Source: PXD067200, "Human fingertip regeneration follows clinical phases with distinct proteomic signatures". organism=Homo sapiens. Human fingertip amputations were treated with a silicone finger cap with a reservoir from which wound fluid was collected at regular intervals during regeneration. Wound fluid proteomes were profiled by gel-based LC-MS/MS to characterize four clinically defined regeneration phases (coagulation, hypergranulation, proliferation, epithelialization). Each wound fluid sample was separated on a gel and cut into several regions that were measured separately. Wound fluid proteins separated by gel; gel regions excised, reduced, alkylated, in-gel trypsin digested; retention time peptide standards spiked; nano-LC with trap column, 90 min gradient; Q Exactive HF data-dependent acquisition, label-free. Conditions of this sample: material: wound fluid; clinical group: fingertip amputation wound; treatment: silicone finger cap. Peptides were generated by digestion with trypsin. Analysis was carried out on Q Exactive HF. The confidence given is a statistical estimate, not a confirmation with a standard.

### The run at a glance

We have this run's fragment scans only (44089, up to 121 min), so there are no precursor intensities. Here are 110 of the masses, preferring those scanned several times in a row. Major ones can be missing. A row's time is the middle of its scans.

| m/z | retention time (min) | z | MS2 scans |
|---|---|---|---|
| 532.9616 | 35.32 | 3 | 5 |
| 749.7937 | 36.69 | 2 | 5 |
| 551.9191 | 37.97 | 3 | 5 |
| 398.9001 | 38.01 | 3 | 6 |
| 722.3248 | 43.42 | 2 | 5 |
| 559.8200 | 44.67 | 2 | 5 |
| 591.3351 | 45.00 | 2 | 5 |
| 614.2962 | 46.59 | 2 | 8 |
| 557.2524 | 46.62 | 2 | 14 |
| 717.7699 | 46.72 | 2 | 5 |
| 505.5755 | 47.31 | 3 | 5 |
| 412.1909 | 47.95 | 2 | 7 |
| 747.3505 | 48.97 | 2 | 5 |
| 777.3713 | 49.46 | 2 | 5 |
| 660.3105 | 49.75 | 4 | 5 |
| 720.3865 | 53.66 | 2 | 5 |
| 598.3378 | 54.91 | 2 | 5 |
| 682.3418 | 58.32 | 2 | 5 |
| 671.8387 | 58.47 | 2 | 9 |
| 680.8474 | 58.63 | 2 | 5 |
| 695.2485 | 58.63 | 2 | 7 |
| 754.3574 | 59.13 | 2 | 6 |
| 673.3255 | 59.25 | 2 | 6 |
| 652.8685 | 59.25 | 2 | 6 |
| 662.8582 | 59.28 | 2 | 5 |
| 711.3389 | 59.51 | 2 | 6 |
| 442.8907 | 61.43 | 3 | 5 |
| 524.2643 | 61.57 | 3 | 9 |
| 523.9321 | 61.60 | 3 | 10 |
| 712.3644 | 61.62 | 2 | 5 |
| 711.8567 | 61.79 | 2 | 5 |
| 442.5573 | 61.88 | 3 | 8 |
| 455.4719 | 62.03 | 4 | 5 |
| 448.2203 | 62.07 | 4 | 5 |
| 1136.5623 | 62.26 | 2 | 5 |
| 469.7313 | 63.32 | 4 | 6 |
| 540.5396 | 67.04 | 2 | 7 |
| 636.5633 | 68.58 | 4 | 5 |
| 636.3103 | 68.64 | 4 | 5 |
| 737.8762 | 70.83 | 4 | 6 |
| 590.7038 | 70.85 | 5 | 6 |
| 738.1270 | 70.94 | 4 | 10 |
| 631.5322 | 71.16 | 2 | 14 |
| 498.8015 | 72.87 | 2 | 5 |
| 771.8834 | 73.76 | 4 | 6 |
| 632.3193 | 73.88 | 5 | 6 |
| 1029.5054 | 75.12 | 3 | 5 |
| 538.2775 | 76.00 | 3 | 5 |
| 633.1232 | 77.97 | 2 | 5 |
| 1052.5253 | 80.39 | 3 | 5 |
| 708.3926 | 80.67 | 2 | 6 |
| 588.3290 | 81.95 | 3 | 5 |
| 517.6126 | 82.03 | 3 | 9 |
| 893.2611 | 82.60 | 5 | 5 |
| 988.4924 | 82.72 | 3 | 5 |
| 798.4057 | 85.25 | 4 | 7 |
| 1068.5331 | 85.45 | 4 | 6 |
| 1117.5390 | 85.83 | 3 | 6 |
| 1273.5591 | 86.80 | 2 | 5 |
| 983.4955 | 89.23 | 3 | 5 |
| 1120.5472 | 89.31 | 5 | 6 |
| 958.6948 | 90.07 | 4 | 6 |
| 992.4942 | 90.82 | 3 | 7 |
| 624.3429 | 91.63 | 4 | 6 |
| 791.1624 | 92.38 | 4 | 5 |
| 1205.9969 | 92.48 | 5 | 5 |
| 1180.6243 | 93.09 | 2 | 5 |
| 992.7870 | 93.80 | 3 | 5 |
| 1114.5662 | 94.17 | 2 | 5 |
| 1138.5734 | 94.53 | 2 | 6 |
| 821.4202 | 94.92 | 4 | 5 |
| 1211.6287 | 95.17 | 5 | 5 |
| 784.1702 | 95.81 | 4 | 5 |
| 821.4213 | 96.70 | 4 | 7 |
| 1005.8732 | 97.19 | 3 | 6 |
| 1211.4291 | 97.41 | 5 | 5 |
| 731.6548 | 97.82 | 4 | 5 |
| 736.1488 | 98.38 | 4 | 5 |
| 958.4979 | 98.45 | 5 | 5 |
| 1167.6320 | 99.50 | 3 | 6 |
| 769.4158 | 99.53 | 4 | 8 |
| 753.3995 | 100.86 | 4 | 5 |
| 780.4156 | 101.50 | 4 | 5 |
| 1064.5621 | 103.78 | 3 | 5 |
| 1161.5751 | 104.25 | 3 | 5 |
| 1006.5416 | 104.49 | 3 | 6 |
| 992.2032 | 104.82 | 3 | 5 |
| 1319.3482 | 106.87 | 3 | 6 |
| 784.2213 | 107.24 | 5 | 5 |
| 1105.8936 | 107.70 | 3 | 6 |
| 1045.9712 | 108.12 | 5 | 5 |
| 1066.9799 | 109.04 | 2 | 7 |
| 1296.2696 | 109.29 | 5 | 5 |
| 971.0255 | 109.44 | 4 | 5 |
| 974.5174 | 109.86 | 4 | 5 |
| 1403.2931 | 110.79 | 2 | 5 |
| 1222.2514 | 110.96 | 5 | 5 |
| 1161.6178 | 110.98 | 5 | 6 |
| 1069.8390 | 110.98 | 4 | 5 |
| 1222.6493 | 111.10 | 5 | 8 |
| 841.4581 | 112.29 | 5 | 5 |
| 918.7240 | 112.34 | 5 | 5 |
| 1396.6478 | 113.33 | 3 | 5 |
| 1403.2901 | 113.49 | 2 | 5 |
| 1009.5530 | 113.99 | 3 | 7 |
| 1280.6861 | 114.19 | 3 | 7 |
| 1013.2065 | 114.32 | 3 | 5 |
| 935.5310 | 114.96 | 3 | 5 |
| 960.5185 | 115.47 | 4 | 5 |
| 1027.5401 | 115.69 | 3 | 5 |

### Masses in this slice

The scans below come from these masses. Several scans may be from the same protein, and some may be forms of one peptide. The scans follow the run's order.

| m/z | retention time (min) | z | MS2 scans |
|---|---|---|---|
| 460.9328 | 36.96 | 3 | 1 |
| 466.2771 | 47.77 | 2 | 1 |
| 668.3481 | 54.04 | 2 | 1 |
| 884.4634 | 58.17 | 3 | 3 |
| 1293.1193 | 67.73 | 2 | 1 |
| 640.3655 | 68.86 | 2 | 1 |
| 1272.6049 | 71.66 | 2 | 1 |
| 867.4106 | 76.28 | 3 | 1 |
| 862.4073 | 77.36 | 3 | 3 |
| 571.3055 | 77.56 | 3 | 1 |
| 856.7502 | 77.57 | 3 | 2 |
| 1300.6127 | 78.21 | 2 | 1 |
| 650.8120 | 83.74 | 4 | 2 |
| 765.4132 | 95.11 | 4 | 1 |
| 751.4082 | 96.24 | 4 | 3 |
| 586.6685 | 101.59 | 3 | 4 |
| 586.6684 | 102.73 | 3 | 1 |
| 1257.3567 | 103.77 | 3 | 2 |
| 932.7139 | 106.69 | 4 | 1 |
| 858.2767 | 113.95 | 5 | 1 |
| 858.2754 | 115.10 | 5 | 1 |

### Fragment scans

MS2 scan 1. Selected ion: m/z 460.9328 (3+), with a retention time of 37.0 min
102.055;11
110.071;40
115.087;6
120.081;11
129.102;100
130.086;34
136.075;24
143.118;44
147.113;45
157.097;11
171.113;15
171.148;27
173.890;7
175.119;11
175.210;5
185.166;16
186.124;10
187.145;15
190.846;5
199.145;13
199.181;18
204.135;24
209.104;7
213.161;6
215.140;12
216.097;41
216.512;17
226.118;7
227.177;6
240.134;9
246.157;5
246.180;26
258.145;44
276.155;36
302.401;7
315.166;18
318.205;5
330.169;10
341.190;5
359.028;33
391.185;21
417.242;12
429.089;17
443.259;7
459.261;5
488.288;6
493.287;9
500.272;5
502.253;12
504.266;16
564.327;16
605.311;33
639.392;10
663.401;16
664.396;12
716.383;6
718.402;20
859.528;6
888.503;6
Fragment ions: 102.055 imm. E; 110.071 imm. H; 129.102 y(1)-H2O; 130.086 y(1)-NH3; 143.118 a(2); 147.113 y(1); 171.113 b(2); 258.145 y(2)-H2O; 276.155 y(2); 391.185 y(3); 493.287 b(4); 504.266 y(4); 564.327 b(5); 605.311 y(5); 663.401 b(6); 718.402 y(6); 888.503 y(8)
Best hit: AVHK(cam)AVLTIDEK, 35%; else AVH(cam)KAVLTIDEK, 35%; else other, 30%
These differ only in where the modification sits.
From: Alpha-1-antitrypsin (SERPINA1, P01009), if the peptide is right

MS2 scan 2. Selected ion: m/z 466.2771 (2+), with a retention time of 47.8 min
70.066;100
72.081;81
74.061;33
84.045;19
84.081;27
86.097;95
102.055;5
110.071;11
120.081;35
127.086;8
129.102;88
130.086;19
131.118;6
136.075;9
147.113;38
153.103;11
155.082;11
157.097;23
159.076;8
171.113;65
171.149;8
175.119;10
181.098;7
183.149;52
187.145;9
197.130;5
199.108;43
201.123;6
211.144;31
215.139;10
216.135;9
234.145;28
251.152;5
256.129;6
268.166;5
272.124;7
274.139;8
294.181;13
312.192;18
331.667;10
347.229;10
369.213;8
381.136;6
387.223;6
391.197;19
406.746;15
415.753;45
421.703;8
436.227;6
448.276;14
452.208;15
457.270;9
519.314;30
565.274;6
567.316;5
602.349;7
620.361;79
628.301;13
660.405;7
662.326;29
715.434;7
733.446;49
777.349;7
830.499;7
Fragment ions: 70.066 imm. P; 74.061 a(1); 84.081 imm. K-NH3; 86.097 imm. L/I; 129.102 y(1)-H2O; 130.086 y(1)-NH3; 147.113 y(1); 171.113 a(2); 181.098 b(2)-H2O; 183.149 int(PL-CO); 187.145 int(LT-CO); 197.130 int(LT-H2O); 199.108 b(2); 201.123 int(LS); 211.144 int(PL); 215.139 int(LT); 216.135 y(2)-H2O; 234.145 y(2); 251.152 y(5)-H2O^2; 256.129 int(TAT-H2O); 274.139 int(TAT); 294.181 b(3)-H2O; 312.192 b(3); 347.229 y(3); 387.223 int(LTAT); 406.746 y(8)-H2O^2; 415.753 y(8)^2; 448.276 y(4); 457.270 prec-H2O^2; 519.314 y(5); 567.316 b(6)-H2O; 602.349 y(6)-H2O; 620.361 y(6); 715.434 y(7)-H2O; 733.446 y(7); 830.499 y(8)
Best hit: TPLTATLSK, 99%
From: Immunoglobulin heavy constant alpha 1 (IGHA1, P01876)

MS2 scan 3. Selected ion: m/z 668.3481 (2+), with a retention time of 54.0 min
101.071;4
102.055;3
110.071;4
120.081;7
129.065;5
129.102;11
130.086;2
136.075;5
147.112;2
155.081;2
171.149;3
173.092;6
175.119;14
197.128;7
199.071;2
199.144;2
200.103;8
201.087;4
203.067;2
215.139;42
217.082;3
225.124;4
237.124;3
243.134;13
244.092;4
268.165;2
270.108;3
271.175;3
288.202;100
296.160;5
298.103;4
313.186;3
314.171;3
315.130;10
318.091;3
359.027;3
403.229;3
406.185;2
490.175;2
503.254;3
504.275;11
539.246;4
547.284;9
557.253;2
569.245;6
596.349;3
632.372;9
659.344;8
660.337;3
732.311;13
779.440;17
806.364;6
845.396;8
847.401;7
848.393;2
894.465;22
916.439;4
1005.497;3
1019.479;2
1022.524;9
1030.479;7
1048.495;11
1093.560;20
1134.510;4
Fragment ions: 101.071 imm. Q; 102.055 a(1); 120.081 imm. F; 175.119 y(1); 199.071 int(TD-H2O); 200.103 int(AQ); 215.139 a(2); 217.082 int(TD); 225.124 b(2)-H2O; 243.134 b(2); 244.092 int(QD); 271.175 y(2)-NH3; 288.202 y(2); 296.160 b(3)-H2O; 313.186 int(IAQ); 314.171 b(3); 315.130 int(AQD); 403.229 y(3); 503.254 y(8)-NH3^2; 504.275 y(4); 539.246 b(5)-H2O; 547.284 y(9)^2; 557.253 b(5); 632.372 y(5); 659.344 prec-H2O^2; 779.440 y(6); 894.465 y(7); 916.439 b(8)-NH3; 1005.497 y(8)-NH3; 1022.524 y(8); 1030.479 b(9)-H2O; 1048.495 b(9); 1093.560 y(9)
Best hit: EIAQDFKTDLR, 99%
From: Histone H3.2 (H3C15, Q71DI3) (or a close relative)

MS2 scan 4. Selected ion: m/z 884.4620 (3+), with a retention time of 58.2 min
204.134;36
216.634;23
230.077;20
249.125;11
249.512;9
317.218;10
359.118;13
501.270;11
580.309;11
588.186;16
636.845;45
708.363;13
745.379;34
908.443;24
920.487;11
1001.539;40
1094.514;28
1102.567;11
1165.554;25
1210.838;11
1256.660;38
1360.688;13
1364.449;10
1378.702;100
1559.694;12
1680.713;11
Fragment ions: 204.134 y(2); 249.125 b(2); 317.218 y(3); 636.845 y(11)^2; 745.379 b(13)-H2O^2; 1378.702 b(12)
Best hit: TFAHYATFRLLGEVDHYQLALGK isolated at M+1, 25%; else other, 75%
From: Ficolin-3 (FCN3, O75636), if the peptide is right

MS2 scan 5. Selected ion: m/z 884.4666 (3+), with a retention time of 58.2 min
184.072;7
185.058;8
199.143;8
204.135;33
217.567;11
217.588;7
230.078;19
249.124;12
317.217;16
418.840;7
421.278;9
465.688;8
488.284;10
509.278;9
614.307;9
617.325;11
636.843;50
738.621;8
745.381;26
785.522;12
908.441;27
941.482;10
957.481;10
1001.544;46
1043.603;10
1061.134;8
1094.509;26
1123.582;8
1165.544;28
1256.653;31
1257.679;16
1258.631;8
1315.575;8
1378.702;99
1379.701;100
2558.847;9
Fragment ions: 204.135 y(2); 249.124 b(2); 317.217 y(3); 636.843 y(11)^2; 745.381 b(13)-H2O^2; 1378.702 b(12); 1379.701 b(12) iso1
Best hit: TFAHYATFRLLGEVDHYQLALGK isolated at M+1, 60%; else other, 40%
From: Ficolin-3 (FCN3, O75636), if the peptide is right

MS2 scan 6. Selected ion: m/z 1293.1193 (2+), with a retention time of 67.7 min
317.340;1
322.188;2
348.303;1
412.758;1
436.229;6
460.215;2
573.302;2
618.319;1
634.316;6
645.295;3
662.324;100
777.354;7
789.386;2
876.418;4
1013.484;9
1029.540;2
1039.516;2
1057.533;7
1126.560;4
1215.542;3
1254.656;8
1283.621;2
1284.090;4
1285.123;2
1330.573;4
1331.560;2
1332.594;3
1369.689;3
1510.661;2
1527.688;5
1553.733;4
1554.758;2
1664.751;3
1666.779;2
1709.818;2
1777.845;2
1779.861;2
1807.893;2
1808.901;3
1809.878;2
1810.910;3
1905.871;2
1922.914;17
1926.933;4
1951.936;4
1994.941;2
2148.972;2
Fragment ions: no ion series assigned
Best hit: unassigned

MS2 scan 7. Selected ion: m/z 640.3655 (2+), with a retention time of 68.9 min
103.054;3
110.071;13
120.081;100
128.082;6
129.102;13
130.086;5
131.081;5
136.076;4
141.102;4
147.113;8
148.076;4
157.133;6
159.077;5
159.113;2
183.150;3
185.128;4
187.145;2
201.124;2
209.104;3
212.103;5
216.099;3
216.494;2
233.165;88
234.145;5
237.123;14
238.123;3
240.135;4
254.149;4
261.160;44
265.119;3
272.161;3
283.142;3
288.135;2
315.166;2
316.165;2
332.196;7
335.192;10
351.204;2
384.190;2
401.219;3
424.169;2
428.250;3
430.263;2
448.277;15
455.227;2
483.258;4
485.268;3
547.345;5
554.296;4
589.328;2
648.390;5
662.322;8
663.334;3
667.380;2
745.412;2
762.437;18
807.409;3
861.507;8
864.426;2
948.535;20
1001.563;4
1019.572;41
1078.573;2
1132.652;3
Fragment ions: 120.081 imm. F; 129.102 y(1)-H2O; 130.086 y(1)-NH3; 147.113 y(1); 157.133 int(LA-CO); 185.128 int(LA); 201.124 int(TV); 233.165 a(2); 234.145 y(2); 261.160 b(2); 332.196 b(3); 335.192 y(3); 430.263 y(4)-H2O; 448.277 y(4); 547.345 y(5); 648.390 y(6); 948.535 y(9); 1001.563 y(10)-H2O; 1019.572 y(10); 1132.652 y(11)
Best hit: FLANVSTVLTSK, 99%
From: Hemoglobin subunit alpha (HBA, P01966, Bos taurus) (or a close relative), a common contaminant

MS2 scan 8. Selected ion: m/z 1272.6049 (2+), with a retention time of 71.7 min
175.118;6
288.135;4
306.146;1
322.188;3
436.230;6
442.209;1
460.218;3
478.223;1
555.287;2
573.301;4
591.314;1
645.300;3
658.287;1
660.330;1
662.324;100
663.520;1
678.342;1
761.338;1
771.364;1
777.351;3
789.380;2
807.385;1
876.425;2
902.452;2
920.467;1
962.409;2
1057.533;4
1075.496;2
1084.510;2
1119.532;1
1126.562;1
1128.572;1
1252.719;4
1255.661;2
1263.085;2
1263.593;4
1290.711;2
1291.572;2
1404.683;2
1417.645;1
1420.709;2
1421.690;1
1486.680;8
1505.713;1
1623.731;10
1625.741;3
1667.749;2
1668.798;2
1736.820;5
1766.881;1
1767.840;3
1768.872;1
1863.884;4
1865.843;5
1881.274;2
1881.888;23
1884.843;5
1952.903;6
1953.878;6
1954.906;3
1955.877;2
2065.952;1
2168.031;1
Fragment ions: 175.118 y(1); 288.135 int(FAS-H2O); 306.146 int(FAS); 322.188 y(2); 436.230 y(3); 645.300 y(5)-NH3; 662.324 y(5); 777.351 y(6); 876.425 y(7); 1126.562 y(9); 1263.085 prec-NH3^2; 1263.593 prec-NH3^2 iso1
Best hit: GAFASLSELHC(cam)DKLHVDPENFR isolated at M+2, 90%
From: Hemoglobin fetal subunit beta (P02081, Bos taurus) (or a close relative), a common contaminant

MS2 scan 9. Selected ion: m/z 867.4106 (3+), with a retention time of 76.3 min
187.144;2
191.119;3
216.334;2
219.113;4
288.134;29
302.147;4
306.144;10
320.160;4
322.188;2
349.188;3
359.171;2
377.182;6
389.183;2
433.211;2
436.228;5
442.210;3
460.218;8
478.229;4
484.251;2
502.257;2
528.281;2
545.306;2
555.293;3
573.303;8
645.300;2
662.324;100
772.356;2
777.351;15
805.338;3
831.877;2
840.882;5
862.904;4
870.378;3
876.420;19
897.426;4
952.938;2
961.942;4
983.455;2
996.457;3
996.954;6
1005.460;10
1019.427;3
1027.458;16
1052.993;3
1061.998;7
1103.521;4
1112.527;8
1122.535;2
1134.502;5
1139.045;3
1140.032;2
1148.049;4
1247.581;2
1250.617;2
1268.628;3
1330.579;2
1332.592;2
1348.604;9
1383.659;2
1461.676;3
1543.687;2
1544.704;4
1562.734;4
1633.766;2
Fragment ions: 191.119 int(AF-CO); 219.113 int(AF); 288.134 int(FAS-H2O); 306.144 int(FAS); 322.188 y(2); 377.182 int(AFAS); 389.183 y(6)^2; 436.228 y(3); 645.300 y(5)-NH3; 662.324 y(5); 777.351 y(6); 862.904 b(15)^2; 876.420 y(7); 996.457 y(8)-NH3; 1027.458 y(16)^2; 1140.032 b(20)^2
Best hit: GAFASLSELHC(cam)DK(cm)LHVDPENFR, 35%; else other, 65%
From: Hemoglobin fetal subunit beta (P02081, Bos taurus) (or a close relative), a common contaminant, if the peptide is right

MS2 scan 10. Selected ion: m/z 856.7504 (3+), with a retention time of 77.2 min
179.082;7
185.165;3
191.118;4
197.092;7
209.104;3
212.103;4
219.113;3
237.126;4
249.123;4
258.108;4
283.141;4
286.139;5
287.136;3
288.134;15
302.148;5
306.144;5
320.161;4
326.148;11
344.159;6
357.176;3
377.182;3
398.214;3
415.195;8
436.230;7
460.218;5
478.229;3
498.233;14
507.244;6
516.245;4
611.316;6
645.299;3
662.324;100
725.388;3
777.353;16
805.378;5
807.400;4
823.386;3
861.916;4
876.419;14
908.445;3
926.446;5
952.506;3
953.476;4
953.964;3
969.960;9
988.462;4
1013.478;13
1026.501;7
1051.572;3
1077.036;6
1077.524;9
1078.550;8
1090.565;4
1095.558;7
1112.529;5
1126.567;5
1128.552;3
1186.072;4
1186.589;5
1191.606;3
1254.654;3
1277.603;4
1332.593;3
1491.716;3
Fragment ions: 191.118 int(AF-CO); 219.113 int(AF); 283.141 y(4)^2; 288.134 int(FAS-H2O); 302.148 b(3); 306.144 int(FAS); 377.182 int(AFAS); 436.230 y(3); 460.218 b(5); 498.233 y(8)-H2O^2; 507.244 y(8)^2; 645.299 y(5)-NH3; 662.324 y(5); 777.353 y(6); 876.419 y(7); 953.964 b(17)^2; 1013.478 y(8); 1126.567 y(9); 1254.654 y(10)
Best hit: (+26)-GAFASLSELHC(cam)DKLHVDPENFR, 35%; else other, 65%
From: Hemoglobin fetal subunit beta (P02081, Bos taurus) (or a close relative), a common contaminant, if the peptide is right

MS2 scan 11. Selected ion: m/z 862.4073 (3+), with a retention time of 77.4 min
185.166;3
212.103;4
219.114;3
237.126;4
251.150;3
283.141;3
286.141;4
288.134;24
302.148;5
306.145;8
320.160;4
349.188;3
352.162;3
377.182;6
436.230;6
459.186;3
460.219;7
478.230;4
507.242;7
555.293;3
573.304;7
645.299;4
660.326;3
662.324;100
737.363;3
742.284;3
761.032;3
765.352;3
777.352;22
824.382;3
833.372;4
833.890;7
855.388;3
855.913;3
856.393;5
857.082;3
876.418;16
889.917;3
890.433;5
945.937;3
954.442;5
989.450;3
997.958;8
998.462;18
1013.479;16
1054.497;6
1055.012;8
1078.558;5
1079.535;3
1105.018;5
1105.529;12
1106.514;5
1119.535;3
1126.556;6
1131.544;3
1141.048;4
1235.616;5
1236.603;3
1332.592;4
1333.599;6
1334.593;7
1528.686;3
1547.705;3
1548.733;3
Fragment ions: no ion series assigned
Best hit: none found

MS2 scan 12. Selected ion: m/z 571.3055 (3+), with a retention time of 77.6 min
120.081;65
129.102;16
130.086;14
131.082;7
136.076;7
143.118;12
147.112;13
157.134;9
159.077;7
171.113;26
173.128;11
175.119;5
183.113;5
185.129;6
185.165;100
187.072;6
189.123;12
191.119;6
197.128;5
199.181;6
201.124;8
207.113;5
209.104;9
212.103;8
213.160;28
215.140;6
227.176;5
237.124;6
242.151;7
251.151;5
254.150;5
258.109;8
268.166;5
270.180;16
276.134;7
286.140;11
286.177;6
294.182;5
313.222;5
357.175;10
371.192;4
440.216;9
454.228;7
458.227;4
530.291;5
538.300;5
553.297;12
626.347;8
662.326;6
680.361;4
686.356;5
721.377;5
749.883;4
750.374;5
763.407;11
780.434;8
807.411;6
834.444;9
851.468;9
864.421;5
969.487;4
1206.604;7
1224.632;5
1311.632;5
Fragment ions: no ion series assigned
Best hit: not identified

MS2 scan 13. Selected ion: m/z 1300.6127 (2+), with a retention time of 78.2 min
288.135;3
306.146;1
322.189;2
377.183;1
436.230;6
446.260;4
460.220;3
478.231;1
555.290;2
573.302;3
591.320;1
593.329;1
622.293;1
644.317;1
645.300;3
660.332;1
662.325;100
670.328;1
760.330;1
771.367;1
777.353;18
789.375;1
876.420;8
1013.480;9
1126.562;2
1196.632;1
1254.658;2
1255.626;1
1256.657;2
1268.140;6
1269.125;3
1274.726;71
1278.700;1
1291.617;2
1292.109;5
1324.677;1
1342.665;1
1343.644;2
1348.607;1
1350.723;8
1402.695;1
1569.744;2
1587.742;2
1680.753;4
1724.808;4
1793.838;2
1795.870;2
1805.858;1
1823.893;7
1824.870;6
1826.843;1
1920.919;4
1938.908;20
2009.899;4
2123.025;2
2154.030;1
Fragment ions: no ion series assigned
Best hit: no peptide assigned

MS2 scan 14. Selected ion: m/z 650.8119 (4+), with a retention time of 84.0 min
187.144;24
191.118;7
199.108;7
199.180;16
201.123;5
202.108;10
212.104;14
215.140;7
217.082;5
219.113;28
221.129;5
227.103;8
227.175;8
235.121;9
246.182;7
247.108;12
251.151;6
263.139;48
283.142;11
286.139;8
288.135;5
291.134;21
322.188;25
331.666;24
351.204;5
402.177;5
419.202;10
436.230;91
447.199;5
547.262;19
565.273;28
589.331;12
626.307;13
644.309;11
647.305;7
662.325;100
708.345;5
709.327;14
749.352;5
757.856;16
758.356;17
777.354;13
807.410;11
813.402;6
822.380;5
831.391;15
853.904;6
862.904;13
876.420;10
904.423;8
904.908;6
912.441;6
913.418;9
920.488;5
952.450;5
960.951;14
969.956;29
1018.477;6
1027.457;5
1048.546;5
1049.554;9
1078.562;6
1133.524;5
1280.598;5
Fragment ions: 191.118 int(AF-CO); 199.108 int(PE-CO); 201.123 int(SL); 217.082 int(SE); 219.113 int(AF); 227.103 int(PE); 251.151 int(LH); 283.142 y(4)^2; 322.188 y(2); 331.666 y(5)^2; 419.202 y(3)-NH3; 436.230 y(3); 547.262 y(4)-H2O; 565.273 y(4); 644.309 y(5)-H2O; 662.325 y(5); 777.354 y(6); 853.904 b(15)-H2O^2; 862.904 b(15)^2; 876.420 y(7); 912.441 b(16)^2; 960.951 b(17)-H2O^2; 969.956 b(17)^2; 1018.477 b(18)^2
Best hit: GAFASLSELHC(cam)DK(cm)LHVDPENFR, 35%; else other, 65%
From: Hemoglobin fetal subunit beta (P02081, Bos taurus) (or a close relative), a common contaminant, if the peptide is right

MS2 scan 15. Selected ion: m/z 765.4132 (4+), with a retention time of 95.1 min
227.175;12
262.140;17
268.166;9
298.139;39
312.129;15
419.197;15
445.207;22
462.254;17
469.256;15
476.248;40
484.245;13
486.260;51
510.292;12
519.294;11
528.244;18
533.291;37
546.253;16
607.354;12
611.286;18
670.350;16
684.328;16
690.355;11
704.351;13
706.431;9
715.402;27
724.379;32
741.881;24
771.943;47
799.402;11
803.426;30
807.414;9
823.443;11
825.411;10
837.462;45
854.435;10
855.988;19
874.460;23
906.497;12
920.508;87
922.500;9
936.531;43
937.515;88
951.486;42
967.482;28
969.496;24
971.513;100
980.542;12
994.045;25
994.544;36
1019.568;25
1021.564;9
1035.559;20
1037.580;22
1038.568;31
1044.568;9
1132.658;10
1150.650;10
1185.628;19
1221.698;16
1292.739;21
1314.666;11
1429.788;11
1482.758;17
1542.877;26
Fragment ions: 510.292 y(9)-H2O^2; 519.294 y(9)^2; 837.462 y(7); 936.531 y(8); 994.045 y(18)^2; 994.544 y(18)^2 iso1; 1019.568 y(9)-H2O; 1037.580 y(9)
Best hit: EEPGFLTGLKIPAPWAAGK(cm)TVETVHPVR, 35%; else other, 65%
From: Probable E3 ubiquitin-protein ligase HECTD4 (HECTD4, Q9Y4D8), if the peptide is right

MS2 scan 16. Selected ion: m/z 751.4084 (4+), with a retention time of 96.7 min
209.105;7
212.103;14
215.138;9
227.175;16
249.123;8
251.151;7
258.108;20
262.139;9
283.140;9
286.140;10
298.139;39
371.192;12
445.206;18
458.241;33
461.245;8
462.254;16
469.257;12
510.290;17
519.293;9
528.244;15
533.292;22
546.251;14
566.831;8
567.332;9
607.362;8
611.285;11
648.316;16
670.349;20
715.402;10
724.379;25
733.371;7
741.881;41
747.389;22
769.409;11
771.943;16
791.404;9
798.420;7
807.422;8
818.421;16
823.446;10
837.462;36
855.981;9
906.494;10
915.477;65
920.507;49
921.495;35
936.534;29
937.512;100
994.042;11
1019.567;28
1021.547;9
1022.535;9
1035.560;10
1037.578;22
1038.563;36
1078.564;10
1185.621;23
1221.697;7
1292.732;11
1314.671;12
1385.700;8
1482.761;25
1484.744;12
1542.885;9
Fragment ions: 510.290 y(9)-H2O^2; 519.293 y(9)^2; 837.462 y(7); 936.534 y(8); 1019.567 y(9)-H2O; 1037.578 y(9)
Best hit: EEPGFLTGLKIPAPWAAGKTVETVHPVR isolated at M+2, 60%; else other, 40%
From: Probable E3 ubiquitin-protein ligase HECTD4 (HECTD4, Q9Y4D8), if the peptide is right

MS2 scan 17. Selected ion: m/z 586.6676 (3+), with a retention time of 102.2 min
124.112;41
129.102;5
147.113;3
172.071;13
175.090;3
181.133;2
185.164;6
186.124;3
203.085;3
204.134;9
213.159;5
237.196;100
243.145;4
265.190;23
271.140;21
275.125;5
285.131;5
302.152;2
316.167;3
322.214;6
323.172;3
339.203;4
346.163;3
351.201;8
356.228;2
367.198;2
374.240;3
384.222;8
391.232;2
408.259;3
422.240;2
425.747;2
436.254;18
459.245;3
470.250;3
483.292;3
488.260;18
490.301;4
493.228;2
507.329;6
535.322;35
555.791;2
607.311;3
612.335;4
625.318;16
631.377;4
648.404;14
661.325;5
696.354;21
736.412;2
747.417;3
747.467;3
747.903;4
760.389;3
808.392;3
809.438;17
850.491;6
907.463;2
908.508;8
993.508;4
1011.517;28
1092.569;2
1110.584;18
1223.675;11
Fragment ions: no ion series assigned
Best hit: unidentified

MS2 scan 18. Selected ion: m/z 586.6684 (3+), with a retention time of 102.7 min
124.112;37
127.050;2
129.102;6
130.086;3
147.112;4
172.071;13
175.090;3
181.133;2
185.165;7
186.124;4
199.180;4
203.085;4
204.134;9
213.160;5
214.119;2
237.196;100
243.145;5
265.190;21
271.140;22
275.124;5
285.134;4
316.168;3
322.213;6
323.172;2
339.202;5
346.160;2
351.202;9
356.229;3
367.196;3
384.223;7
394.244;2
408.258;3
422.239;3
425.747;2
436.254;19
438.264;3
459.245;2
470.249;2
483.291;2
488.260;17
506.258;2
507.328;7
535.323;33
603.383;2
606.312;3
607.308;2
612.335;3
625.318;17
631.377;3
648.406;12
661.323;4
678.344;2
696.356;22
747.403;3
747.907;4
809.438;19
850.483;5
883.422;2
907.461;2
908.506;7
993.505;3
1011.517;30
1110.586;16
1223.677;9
Fragment ions: no ion series assigned
Best hit: no confident match

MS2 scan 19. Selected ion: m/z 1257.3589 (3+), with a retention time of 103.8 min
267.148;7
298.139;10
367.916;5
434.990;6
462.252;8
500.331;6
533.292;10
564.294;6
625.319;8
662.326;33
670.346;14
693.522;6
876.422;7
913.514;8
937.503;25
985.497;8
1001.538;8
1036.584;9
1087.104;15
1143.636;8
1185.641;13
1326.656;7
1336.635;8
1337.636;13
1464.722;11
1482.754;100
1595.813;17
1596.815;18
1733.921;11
Fragment ions: 267.148 y(5)^2; 462.252 y(4); 533.292 y(5); 670.346 y(6); 913.514 b(8); 937.503 y(9); 1185.641 y(33)^3
Best hit: VDPVNFKLLSHSLLVTLASHLPSDFTPAVHASLDK isolated at M+1, 50%; else VDPVN(deam)FKLLSHSLLVTLASHLPSDFTPAVHASLDK, 5%; else other, 45%
Deamidation and a 13C precursor both add about 1 Da.
From: Hemoglobin subunit alpha (HBA, P01966, Bos taurus) (or a close relative), a common contaminant, if the peptide is right

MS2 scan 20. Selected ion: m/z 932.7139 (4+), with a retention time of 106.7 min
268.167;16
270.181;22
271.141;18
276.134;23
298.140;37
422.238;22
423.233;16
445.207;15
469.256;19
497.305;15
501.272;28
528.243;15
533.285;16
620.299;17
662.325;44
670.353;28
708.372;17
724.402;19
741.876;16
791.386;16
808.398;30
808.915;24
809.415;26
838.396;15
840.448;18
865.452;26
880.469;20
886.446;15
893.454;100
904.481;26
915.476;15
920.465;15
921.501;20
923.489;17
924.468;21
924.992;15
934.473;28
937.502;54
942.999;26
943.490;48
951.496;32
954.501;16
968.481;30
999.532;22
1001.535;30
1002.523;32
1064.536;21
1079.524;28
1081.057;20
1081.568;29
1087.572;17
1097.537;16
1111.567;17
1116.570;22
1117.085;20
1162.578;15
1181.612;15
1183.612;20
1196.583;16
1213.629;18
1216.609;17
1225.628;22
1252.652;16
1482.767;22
Fragment ions: 276.134 b(2); 620.299 b(6); 808.915 y(13)^2; 809.415 y(13)^2 iso1; 865.452 y(14)^2; 880.469 y(7)-NH3; 934.473 y(16)-H2O^2; 943.490 y(16)^2; 1079.524 b(10); 1081.568 y(18)^2; 1117.085 y(19)^2; 1181.612 y(20)^2; 1216.609 y(21)-NH3^2
Best hit: FQSSAVM(ox)ALQEASEAYLVGLFEDTNLC(cam)AIHAK(me3)R, 30%; else other, 70%
From: Histone H3.2 (H3C15, Q71DI3), if the peptide is right

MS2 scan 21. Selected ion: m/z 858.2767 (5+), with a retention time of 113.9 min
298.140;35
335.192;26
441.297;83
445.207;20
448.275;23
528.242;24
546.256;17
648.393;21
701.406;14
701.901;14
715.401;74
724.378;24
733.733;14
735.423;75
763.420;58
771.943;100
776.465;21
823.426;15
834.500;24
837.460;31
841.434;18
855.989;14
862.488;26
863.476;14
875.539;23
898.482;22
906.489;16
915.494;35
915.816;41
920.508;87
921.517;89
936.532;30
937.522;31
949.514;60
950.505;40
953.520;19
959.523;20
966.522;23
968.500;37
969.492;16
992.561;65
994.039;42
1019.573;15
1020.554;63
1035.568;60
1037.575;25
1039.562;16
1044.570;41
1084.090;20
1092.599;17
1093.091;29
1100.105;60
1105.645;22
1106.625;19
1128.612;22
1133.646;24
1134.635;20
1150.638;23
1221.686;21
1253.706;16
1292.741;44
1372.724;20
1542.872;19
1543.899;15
Fragment ions: 335.192 y(3); 448.275 y(4); 648.393 y(6); 715.401 b(13)^2; 735.423 y(7); 771.943 b(14)^2; 834.500 y(8); 915.816 y(26)^3; 921.517 b(17)^2; 953.520 y(27)^3; 1019.573 y(10); 1292.741 b(12); 1542.872 b(14)
Best hit: LLSH(cam)SLLVTLASHLPSDFTPAVHASLDKFLANVSTVLTSK, 20%; else (cam)-LLSHSLLVTLASHLPSDFTPAVHASLDKFLANVSTVLTSK, 5%; else LLSHSLLVTLASH(cam)LPSDFTPAVHASLDKFLANVSTVLTSK, 5%; else other, 70%
These differ only in where the modification sits.
From: Hemoglobin subunit alpha (HBA, P01966, Bos taurus) (or a close relative), a common contaminant, if the peptide is right

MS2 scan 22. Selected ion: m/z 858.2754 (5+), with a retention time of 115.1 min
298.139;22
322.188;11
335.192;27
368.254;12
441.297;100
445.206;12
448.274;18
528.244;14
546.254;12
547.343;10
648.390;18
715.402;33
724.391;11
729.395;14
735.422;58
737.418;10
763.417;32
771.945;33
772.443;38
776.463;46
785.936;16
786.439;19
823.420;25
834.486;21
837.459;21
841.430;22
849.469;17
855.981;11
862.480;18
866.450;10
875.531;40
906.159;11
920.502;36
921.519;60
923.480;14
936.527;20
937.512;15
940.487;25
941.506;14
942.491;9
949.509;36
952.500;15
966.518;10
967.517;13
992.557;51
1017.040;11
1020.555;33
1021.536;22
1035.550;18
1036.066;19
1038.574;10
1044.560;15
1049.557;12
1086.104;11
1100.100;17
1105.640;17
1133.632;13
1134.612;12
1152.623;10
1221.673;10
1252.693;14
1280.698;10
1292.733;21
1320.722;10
Fragment ions: 335.192 y(3); 448.274 y(4); 547.343 y(5); 648.390 y(6); 715.402 b(13)^2; 735.422 y(7); 771.945 b(14)^2; 772.443 b(14)^2 iso1; 786.439 b(22)^3; 834.486 y(8); 921.519 b(17)^2; 1280.698 b(36)^3; 1292.733 b(12)
Best hit: LLSH(cam)SLLVTLASHLPSDFTPAVHASLDKFLANVSTVLTSK, 20%; else LLSHSLLVTLASH(cam)LPSDFTPAVHASLDKFLANVSTVLTSK, 10%; else other, 70%
These differ only in where the modification sits.
From: Hemoglobin subunit alpha (HBA, P01966, Bos taurus) (or a close relative), a common contaminant, if the peptide is right

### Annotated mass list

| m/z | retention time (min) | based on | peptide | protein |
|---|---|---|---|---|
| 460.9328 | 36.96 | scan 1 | AVHK(cam)AVLTIDEK (only a guess) | SERPINA1, if the peptide is right |
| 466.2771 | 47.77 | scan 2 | TPLTATLSK | IGHA1 |
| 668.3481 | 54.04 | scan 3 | EIAQDFKTDLR | H3C15 (or a close relative) |
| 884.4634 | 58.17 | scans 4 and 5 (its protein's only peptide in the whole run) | TFAHYATFRLLGEVDHYQLALGK isolated at M+1 (uncertain) | FCN3, if the peptide is right (rests on one peptide) |
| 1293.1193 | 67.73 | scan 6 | no label | - |
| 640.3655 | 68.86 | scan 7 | FLANVSTVLTSK | HBA of Bos taurus (or a close relative), a contaminant |
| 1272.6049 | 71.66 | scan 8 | GAFASLSELHC(cam)DKLHVDPENFR isolated at M+2 | Hemoglobin fetal subunit beta (P02081) of Bos taurus (or a close relative), a contaminant |
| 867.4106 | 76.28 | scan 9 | GAFASLSELHC(cam)DK(cm)LHVDPENFR (only a guess) | Hemoglobin fetal subunit beta (P02081) of Bos taurus (or a close relative), a contaminant, if the peptide is right |
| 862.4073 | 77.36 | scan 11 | no label | - |
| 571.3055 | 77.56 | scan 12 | no label | - |
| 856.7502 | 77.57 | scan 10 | (+26)-GAFASLSELHC(cam)DKLHVDPENFR (only a guess) | Hemoglobin fetal subunit beta (P02081) of Bos taurus (or a close relative), a contaminant, if the peptide is right |
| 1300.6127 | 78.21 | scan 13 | no label | - |
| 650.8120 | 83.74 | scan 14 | GAFASLSELHC(cam)DK(cm)LHVDPENFR (only a guess) | Hemoglobin fetal subunit beta (P02081) of Bos taurus (or a close relative), a contaminant, if the peptide is right |
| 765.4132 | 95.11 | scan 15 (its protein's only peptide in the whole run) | EEPGFLTGLKIPAPWAAGK(cm)TVETVHPVR (only a guess) | HECTD4, if the peptide is right (rests on one peptide) |
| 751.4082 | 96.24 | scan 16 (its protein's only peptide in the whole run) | EEPGFLTGLKIPAPWAAGKTVETVHPVR isolated at M+2 (uncertain) | HECTD4, if the peptide is right (rests on one peptide) |
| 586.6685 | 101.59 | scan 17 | no label | - |
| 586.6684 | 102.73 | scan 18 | no label | - |
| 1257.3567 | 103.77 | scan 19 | VDPVNFKLLSHSLLVTLASHLPSDFTPAVHASLDK isolated at M+1 (uncertain) | HBA of Bos taurus (or a close relative), a contaminant, if the peptide is right |
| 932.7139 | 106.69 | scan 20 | FQSSAVM(ox)ALQEASEAYLVGLFEDTNLC(cam)AIHAK(me3)R (only a guess) | H3C15, if the peptide is right |
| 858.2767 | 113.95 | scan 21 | LLSH(cam)SLLVTLASHLPSDFTPAVHASLDKFLANVSTVLTSK (only a guess) | HBA of Bos taurus (or a close relative), a contaminant, if the peptide is right |
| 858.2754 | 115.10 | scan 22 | LLSH(cam)SLLVTLASHLPSDFTPAVHASLDKFLANVSTVLTSK (only a guess) | HBA of Bos taurus (or a close relative), a contaminant, if the peptide is right |